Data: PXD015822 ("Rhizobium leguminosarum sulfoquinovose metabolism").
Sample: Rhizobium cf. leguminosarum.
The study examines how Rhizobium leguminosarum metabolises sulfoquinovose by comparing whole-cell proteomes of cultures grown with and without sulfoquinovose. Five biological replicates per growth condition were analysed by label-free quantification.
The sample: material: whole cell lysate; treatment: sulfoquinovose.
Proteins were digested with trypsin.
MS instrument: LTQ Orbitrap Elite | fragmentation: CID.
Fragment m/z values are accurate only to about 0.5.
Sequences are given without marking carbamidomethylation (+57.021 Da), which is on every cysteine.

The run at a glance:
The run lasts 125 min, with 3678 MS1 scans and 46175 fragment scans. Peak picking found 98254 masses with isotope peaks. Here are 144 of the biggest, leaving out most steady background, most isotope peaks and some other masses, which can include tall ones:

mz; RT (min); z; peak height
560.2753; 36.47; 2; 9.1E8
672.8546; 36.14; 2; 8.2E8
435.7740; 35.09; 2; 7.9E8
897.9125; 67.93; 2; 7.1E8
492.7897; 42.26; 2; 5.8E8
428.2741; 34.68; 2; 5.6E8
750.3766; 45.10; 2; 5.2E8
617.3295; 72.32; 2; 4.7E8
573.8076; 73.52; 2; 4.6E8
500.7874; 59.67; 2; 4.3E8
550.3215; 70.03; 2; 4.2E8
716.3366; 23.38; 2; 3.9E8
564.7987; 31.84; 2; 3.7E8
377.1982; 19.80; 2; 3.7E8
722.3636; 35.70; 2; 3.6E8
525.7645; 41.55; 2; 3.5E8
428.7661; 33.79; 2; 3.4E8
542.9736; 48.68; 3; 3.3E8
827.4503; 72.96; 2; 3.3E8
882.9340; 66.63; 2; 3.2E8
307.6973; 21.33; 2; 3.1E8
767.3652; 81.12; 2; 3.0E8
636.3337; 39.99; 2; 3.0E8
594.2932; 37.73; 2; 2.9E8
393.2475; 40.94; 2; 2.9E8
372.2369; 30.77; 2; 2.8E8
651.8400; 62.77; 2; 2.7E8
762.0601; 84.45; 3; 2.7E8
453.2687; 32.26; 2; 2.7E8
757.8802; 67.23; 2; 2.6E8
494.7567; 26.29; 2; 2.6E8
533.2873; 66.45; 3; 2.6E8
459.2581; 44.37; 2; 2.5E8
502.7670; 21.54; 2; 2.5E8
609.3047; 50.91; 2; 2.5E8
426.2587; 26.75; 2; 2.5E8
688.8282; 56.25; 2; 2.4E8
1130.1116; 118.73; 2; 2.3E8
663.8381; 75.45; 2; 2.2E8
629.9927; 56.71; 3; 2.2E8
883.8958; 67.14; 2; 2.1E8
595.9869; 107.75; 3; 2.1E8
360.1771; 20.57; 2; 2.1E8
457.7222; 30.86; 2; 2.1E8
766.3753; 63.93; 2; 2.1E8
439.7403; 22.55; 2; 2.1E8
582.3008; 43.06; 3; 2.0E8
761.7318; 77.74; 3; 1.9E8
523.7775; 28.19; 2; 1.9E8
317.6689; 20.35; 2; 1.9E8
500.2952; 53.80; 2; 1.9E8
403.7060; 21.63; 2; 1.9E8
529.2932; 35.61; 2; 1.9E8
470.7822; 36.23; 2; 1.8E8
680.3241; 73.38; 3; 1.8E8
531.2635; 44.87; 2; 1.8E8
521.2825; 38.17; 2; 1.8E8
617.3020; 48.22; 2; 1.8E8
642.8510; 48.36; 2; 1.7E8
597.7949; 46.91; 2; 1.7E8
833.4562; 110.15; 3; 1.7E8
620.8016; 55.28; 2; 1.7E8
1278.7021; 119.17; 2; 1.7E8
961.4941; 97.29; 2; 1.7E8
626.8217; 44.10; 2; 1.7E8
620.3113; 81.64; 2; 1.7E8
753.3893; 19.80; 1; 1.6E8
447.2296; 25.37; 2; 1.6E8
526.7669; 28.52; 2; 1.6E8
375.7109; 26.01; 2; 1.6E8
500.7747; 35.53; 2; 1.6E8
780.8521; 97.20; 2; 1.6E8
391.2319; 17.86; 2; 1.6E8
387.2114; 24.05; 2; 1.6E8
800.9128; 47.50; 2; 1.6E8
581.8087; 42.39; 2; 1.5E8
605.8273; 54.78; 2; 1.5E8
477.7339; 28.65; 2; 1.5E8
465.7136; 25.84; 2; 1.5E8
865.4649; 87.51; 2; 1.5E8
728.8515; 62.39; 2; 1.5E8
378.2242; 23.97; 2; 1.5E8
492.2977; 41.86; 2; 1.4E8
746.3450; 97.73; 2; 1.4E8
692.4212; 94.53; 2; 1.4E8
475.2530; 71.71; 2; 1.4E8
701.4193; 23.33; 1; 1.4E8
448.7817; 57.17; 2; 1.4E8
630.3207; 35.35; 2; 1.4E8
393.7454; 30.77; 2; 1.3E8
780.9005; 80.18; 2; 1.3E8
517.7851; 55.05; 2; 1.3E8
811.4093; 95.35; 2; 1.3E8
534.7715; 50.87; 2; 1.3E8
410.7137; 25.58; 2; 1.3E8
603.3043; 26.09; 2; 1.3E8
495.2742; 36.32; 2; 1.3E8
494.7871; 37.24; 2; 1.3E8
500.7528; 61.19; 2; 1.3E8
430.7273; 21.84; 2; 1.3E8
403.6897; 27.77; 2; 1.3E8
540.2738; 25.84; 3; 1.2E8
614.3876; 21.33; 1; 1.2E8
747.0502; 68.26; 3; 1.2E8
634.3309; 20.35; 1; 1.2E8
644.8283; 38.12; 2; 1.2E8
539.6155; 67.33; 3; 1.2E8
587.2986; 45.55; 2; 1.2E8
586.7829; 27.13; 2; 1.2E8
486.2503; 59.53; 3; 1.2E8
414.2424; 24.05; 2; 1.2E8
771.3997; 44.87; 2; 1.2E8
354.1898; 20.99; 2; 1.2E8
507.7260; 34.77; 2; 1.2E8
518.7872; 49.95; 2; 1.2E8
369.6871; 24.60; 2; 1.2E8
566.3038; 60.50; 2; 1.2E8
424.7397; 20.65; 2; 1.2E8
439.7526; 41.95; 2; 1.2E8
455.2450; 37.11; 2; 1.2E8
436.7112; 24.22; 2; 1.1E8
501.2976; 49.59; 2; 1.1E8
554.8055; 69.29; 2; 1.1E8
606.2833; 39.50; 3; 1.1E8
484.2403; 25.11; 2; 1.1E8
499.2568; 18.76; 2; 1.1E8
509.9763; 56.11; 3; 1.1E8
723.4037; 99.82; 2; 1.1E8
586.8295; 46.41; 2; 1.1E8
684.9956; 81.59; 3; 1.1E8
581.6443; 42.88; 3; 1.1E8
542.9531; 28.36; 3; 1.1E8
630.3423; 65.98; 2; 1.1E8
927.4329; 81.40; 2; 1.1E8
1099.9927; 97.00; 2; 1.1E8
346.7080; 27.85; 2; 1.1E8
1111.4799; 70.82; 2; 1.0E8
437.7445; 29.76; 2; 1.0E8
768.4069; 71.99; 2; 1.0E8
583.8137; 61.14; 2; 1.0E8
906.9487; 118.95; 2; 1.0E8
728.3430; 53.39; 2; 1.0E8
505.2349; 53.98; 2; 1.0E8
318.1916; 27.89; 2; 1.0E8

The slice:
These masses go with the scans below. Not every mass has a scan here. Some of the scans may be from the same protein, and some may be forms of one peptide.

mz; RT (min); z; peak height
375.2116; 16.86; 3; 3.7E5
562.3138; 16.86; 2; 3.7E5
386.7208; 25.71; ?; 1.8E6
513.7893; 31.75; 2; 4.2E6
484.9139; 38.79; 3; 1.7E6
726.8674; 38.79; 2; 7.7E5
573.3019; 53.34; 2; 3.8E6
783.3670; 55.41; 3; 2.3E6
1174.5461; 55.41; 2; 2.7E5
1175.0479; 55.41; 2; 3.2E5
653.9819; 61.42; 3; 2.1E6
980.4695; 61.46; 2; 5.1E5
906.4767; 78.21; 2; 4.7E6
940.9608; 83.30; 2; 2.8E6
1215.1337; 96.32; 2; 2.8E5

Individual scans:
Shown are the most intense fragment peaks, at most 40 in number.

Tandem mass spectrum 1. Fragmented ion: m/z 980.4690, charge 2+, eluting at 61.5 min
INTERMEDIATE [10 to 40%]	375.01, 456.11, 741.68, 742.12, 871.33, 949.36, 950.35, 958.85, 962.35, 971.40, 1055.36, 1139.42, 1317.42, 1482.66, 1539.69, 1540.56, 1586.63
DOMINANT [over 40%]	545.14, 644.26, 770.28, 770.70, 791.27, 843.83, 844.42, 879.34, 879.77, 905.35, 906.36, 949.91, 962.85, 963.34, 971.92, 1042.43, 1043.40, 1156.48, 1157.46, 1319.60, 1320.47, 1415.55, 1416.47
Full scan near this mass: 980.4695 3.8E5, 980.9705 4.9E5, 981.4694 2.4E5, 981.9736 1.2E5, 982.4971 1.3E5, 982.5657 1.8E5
Match: TTAFGYYNHNFVGLAER
ID confidence: 0.99
Fragment ions: 1319.60 (y11); 1042.43 (y9); 1156.48 (y10); 879.34 (y15^2); 905.35 (y8); 545.14 (y5); 1320.47 (y11 13C); 1043.40 (y9 13C); 644.26 (y6); 843.83 (y14^2); 770.28 (y13^2); 906.36 (y8 13C); 1157.46 (y10 13C); 971.92 (precursor-H2O^2); 791.27 (y7); 1415.55 (b12); 1055.36 (b9); 1540.56 (y13 13C); 1539.69 (y13); 741.68 (y12^2); 375.01 (y3); 1139.42 (y10-NH3); 1482.66 (y12)

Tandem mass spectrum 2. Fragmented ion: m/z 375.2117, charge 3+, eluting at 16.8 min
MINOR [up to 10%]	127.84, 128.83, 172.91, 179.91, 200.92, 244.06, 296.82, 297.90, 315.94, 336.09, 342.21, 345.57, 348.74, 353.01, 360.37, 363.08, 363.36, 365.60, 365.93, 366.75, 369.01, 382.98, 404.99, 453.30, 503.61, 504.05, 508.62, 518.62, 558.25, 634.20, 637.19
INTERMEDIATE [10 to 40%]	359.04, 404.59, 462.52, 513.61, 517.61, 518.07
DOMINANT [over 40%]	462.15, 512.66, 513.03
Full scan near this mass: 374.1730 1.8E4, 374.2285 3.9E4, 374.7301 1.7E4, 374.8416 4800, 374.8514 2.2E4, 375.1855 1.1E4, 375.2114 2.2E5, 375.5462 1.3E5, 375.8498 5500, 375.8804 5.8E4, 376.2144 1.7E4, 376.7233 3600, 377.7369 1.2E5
Match: VTDHIAKPSR
ID confidence: 0.99
Fragment ions: 512.66 (y9^2); 462.15 (y8^2); 404.59 (y7^2); 359.04 (y3); 503.61 (y9-H2O^2); 369.01 (precursor-H2O^3); 172.91 (a2); 200.92 (b2); 637.19 (b6); 558.25 (y5)

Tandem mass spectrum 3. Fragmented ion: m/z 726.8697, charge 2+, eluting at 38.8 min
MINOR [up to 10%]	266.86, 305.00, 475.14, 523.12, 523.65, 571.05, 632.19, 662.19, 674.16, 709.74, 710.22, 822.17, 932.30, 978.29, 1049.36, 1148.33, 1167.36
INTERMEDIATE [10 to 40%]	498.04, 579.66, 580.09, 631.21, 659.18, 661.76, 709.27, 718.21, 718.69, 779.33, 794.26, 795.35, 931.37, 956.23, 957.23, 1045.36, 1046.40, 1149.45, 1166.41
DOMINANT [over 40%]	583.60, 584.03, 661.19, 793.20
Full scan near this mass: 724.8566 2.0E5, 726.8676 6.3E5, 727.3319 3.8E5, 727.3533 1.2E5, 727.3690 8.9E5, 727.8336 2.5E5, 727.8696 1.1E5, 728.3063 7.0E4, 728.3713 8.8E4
Match: MYLNHYGVAVGTK
ID confidence: 0.99
Fragment ions: 661.19 (y12^2); 794.26 (y8); 631.21 (y7); 718.69 (precursor-NH3^2); 579.66 (y11^2); 795.35 (y8 13C); 931.37 (y9); 1045.36 (y10); 659.18 (b5); 932.30 (y9 13C); 822.17 (b6); 1049.36 (b9); 1148.33 (b10); 266.86 (a2); 978.29 (b8); 475.14 (y5); 305.00 (y3); 632.19 (y7 13C); 523.12 (y10^2)

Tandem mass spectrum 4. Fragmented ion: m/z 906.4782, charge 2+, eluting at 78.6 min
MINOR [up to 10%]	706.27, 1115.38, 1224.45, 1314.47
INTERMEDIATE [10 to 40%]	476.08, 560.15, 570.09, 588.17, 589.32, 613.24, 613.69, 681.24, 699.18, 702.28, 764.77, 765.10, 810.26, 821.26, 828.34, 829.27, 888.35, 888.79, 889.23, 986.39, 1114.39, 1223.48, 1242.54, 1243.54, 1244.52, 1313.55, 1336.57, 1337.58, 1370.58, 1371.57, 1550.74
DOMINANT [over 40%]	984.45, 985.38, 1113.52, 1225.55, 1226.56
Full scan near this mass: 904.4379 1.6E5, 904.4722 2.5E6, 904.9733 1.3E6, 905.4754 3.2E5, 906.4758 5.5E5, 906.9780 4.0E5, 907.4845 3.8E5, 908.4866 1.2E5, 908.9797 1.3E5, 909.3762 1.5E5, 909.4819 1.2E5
Match: GILSAGAEEPNALIDVSR
ID confidence: 0.99
Fragment ions: 984.45 (y9); 1225.55 (y11-NH3); 985.38 (y9 13C); 1226.56 (y11-NH3 13C); 1113.52 (y10); 828.34 (b9); 1242.54 (y11); 1243.54 (y11 13C); 1370.58 (y13); 1371.57 (y13 13C); 1114.39 (y10 13C); 476.08 (y4); 765.10 (y15^2); 699.18 (b8); 570.09 (b7); 829.27 (b9 13C); 1336.57 (b14); 821.26 (y16^2); 1313.55 (y12); 681.24 (b8-H2O); 810.26 (b9-H2O); 702.28 (y6); 1337.58 (b14 13C); 1550.74 (b16); 1223.48 (b13); 1314.47 (y12 13C); 1224.45 (b13 13C)

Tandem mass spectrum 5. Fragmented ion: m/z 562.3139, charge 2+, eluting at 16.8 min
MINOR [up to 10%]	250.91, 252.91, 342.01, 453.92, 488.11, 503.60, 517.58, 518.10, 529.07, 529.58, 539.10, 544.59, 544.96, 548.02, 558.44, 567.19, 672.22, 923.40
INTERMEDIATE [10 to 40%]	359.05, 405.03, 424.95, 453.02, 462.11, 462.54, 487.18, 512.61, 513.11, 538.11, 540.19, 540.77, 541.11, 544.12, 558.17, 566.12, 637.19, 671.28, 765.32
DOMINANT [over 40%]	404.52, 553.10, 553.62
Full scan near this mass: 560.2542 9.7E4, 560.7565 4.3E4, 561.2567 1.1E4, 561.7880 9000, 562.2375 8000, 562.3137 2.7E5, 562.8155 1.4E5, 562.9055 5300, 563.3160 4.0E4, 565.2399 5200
The same neutral mass as scan 2, at another charge and at about the same time. Shared peaks include scan 2's b6, y3, y5, y7^2, y8^2 and y9^2.
Match: VTDHIAKPSR
ID confidence: 0.99
Fragment ions: 553.10 (precursor-H2O^2); 404.52 (y7^2); 359.05 (y3); 453.02 (b4); 671.28 (y6); 487.18 (y4); 637.19 (b6); 462.11 (y8^2); 566.12 (b5); 512.61 (y9^2); 540.19 (y5-H2O); 558.17 (y5); 765.32 (b7); 672.22 (y6 13C); 342.01 (y3-NH3); 567.19 (b5 13C); 548.02 (b5-H2O); 488.11 (y4 13C); 503.60 (y9-H2O^2); 453.92 (b4 13C); 923.40 (y8)

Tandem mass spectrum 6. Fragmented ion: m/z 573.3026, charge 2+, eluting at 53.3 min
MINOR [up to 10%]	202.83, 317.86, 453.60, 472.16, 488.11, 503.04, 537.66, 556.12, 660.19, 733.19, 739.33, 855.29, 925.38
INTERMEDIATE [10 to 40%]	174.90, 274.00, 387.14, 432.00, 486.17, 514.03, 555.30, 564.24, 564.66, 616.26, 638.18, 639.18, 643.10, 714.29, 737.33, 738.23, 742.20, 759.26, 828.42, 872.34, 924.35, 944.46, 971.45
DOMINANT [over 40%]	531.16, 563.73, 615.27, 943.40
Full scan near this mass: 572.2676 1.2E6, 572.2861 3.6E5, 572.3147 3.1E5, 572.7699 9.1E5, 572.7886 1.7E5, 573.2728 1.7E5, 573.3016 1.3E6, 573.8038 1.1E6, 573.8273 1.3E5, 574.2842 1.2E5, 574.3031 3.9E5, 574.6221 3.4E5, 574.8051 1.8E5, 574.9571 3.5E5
Match: AMDNVEVLVR
ID confidence: 0.99
Fragment ions: 615.27 (y5); 943.40 (y8); 531.16 (b5); 387.14 (y3); 486.17 (y4); 564.24 (precursor-H2O^2); 514.03 (b5-NH3); 274.00 (y2); 971.45 (b9); 828.42 (y7); 872.34 (b8); 742.20 (b7-NH3); 174.90 (a2 or y1); 714.29 (y6); 616.26 (y5 13C); 944.46 (y8 13C); 759.26 (b7); 643.10 (b6-NH3); 432.00 (b4); 855.29 (b8-NH3); 472.16 (y8^2); 202.83 (b2); 317.86 (b3); 537.66 (y9^2); 660.19 (b6); 503.04 (a5)

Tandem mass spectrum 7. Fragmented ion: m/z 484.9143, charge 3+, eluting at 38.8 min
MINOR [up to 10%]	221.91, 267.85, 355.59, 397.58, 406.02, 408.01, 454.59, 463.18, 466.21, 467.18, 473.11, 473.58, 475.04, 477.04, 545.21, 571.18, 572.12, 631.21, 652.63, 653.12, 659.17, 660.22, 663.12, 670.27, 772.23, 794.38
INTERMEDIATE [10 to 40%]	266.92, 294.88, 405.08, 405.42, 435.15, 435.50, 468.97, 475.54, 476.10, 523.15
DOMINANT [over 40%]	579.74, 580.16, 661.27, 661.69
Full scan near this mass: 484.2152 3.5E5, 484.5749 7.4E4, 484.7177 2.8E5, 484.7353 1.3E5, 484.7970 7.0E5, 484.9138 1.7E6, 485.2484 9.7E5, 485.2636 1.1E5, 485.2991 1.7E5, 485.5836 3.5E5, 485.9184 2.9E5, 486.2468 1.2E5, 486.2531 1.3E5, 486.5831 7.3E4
The same neutral mass as scan 3, at another charge and at about the same time. Recurring here: scan 3's b5, y5, y7, y8, y10^2, y11^2 and y12^2.
Match: MYLNHYGVAVGTK
ID confidence: 0.99
Fragment ions: 661.27 (y12^2); 579.74 (y11^2); 266.92 (a2); 523.15 (y10^2); 294.88 (b2); 631.21 (y7); 659.17 (b5); 475.04 (y5); 466.21 (y9^2); 397.58 (y8^2); 660.22 (b5 13C); 794.38 (y8); 408.01 (b3)

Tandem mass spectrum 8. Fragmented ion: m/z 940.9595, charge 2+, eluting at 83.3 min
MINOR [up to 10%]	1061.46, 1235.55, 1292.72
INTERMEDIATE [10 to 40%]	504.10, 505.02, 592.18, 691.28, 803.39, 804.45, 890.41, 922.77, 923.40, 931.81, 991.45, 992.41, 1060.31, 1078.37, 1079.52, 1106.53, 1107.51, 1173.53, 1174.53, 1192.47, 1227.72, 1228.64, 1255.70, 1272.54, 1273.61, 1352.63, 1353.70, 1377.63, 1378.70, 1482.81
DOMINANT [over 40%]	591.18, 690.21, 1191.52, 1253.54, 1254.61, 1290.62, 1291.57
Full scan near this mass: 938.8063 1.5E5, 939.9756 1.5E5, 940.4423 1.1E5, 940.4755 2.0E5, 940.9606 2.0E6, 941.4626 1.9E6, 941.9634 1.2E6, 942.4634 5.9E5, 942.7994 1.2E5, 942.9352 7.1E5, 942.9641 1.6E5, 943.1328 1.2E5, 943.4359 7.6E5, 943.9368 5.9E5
Match: ATVQEVFDGMIVSSQNR
ID confidence: 0.99
Fragment ions: 591.18 (y5); 690.21 (y6); 1290.62 (b12); 1253.54 (y11); 1291.57 (b12 13C); 1254.61 (y11 13C); 1191.52 (b11); 1106.53 (y10); 803.39 (y7); 592.18 (y5 13C); 991.45 (y9); 504.10 (y4); 691.28 (y6 13C); 992.41 (y9 13C); 1192.47 (b11 13C); 1174.53 (b11-NH3); 1273.61 (b12-NH3); 1107.51 (y10 13C); 1173.53 (b11-H2O); 1352.63 (y12); 804.45 (y7 13C); 1272.54 (b12-H2O); 1378.70 (b13 13C); 1377.63 (b13); 1078.37 (b10); 890.41 (b8); 1079.52 (b10 13C); 931.81 (precursor-H2O^2); 1235.55 (y11-H2O)

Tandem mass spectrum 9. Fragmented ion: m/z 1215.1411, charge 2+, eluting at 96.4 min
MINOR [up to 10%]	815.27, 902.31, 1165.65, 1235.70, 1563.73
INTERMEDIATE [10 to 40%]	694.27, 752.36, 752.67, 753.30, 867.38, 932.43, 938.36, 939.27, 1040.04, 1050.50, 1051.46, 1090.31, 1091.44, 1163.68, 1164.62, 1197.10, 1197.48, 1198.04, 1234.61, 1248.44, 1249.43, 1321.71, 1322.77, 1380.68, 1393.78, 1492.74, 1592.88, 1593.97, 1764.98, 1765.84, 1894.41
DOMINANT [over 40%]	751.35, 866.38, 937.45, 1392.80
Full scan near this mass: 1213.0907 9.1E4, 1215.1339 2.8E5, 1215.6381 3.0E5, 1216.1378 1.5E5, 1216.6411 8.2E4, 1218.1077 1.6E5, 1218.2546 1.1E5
Match: SYTALEGDTVASALIAN[Deamidated]GVHLLGR
ID confidence: 0.50
Also possible: SYTALEGDTVASALIAN[Deamidated]GVHLIGR, probability 0.50
Fragment ions for the first candidate: 751.35 (y7); 866.38 (y8); 937.45 (y9); 1392.80 (y14); 1321.71 (y13); 1393.78 (y14 13C); 1163.68 (y11); 1234.61 (y12); 1322.77 (y13 13C); 1050.50 (y10); 752.36 (y7 13C); 938.36 (b9); 1765.84 (y18 13C); 1164.62 (y11 13C); 1592.88 (y16); 867.38 (y8 13C); 1764.98 (y18); 1492.74 (b15); 1593.97 (y16 13C); 694.27 (a7 or y6); 939.27 (b9 13C); 1090.31 (y22^2 or b11-H2O); 1248.44 (b13-H2O); 1040.04 (y21^2); 1235.70 (y12 13C); 1563.73 (b16)

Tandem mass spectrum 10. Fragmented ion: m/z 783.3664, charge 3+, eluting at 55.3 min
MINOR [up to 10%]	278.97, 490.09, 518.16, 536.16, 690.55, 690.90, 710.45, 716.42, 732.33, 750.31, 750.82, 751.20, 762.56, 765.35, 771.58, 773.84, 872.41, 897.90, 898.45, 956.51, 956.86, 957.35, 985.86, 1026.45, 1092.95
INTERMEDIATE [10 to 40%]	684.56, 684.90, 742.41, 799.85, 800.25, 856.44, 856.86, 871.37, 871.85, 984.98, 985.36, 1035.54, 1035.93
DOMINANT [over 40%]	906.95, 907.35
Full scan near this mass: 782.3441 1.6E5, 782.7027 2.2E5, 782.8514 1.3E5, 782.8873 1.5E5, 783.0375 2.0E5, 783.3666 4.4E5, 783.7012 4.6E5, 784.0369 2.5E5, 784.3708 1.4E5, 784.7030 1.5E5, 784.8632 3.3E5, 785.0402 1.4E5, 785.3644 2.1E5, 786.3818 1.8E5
Match: YDTGVTIDGQDGHSWAQTAVAR
ID confidence: 0.90
Fragment ions: 906.95 (y17^2); 799.85 (y15^2); 1035.54 (y20^2); 856.44 (y16^2); 985.36 (y19^2); 684.90 (y20-H2O^3); 742.41 (y14^2); 956.51 (y18^2); 536.16 (b5); 518.16 (b5-H2O); 690.90 (y20^3); 897.90 (y17-H2O^2); 732.33 (b7-H2O); 750.31 (b7); 1092.95 (y21^2); 716.42 (y7); 278.97 (b2)

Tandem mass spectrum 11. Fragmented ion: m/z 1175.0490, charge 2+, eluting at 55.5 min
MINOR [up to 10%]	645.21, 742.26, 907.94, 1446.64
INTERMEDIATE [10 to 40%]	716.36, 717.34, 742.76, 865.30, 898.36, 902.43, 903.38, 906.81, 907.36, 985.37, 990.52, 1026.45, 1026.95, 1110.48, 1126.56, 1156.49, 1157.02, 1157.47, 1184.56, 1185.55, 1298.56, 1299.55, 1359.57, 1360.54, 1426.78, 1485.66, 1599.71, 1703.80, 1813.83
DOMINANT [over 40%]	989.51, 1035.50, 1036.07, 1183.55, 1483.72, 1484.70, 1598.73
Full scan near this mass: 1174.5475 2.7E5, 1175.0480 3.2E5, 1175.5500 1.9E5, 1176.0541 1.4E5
Match: YDTGVTIDGQDGHSWAQTAVAR via the M+1 peak
ID confidence: 0.99
Fragment ions: 1483.72 (y14); 1035.50 (y20^2); 1598.73 (y15); 989.51 (y9); 1183.55 (y11); 1484.70 (y14 13C); 1298.56 (y12); 902.43 (y8); 1599.71 (y15 13C); 716.36 (y7); 1299.55 (y12 13C); 990.52 (y9 13C); 1184.56 (y11 13C); 1026.45 (y20-H2O^2); 906.81 (y17^2); 903.38 (y8 13C); 1359.57 (b13); 865.30 (b8); 1426.78 (y13); 1703.80 (b16); 717.34 (y7 13C); 1813.83 (b17-H2O); 1126.56 (y10); 1446.64 (b14); 742.26 (y14^2); 645.21 (y6)

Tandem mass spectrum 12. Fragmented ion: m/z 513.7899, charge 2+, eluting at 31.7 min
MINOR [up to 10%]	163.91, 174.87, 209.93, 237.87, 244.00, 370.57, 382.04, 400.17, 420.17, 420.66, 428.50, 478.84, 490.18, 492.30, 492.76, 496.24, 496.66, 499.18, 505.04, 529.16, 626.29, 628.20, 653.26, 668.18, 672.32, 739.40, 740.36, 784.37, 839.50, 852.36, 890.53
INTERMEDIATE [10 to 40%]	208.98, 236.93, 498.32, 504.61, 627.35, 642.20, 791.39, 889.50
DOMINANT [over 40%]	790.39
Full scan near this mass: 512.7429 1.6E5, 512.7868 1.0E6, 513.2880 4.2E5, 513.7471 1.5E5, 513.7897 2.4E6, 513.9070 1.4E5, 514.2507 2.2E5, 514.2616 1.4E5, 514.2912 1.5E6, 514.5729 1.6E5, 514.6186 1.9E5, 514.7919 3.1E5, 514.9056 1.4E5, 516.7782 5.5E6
Match: HVYEPLIR
ID confidence: 0.50
Also possible: HVYEPIIR, probability 0.50
Fragment ions for the first candidate: 790.39 (y6); 791.39 (y6 13C); 236.93 (b2); 208.98 (a2); 889.50 (y7); 504.61 (precursor-H2O^2); 627.35 (y5); 498.32 (y4); 890.53 (y7 13C); 529.16 (b4); 852.36 (b7); 499.18 (y4 13C); 626.29 (b5); 628.20 (y5 13C); 400.17 (b3); 739.40 (b6)

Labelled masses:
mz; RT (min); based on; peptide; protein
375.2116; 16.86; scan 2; VTDHIAKPSR; Sarcosine oxidase subunit alpha (A0A7Y2R1E5)
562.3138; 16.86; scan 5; VTDHIAKPSR; Sarcosine oxidase subunit alpha (A0A7Y2R1E5)
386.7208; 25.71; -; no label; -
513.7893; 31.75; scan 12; HVYEPLIR (I or L uncertain); Sarcosine oxidase subunit alpha (A0A7Y2R1E5)
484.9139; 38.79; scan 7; MYLNHYGVAVGTK; Sarcosine oxidase subunit alpha (A0A7Y2R1E5)
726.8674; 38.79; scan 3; MYLNHYGVAVGTK; Sarcosine oxidase subunit alpha (A0A7Y2R1E5)
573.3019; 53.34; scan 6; AMDNVEVLVR; Sarcosine oxidase subunit alpha (A0A7Y2R1E5)
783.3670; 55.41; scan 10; YDTGVTIDGQDGHSWAQTAVAR; Sarcosine oxidase subunit alpha (A0A7Y2R1E5)
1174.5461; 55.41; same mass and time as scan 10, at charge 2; YDTGVTIDGQDGHSWAQTAVAR; Sarcosine oxidase subunit alpha (A0A7Y2R1E5)
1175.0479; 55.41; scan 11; YDTGVTIDGQDGHSWAQTAVAR via the M+1 peak; Sarcosine oxidase subunit alpha (A0A7Y2R1E5)
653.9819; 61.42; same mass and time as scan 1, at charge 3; TTAFGYYNHNFVGLAER; Sarcosine oxidase subunit alpha (A0A7Y2R1E5)
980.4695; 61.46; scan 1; TTAFGYYNHNFVGLAER; Sarcosine oxidase subunit alpha (A0A7Y2R1E5)
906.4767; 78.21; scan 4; GILSAGAEEPNALIDVSR; Sarcosine oxidase subunit alpha (A0A7Y2R1E5)
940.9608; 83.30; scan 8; ATVQEVFDGMIVSSQNR; Sarcosine oxidase subunit alpha (A0A7Y2R1E5)
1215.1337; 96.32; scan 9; SYTALEGDTVASALIAN[Deamidated]GVHLLGR (I or L uncertain); Sarcosine oxidase subunit alpha (A0A7Y2R1E5)

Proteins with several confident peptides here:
- Scans 1, 2, 3, 4, 5, 6, 7, 8, 9, 10, 11 and 12: 9 peptides of Sarcosine oxidase subunit alpha (HLI17_04525, A0A7Y2R1E5, Rhizobium laguerreae). These scans cover residues 27-50, 59-76, 87-103, 140-147, 211-232, 235-271 and 315-327 of its 997 residues.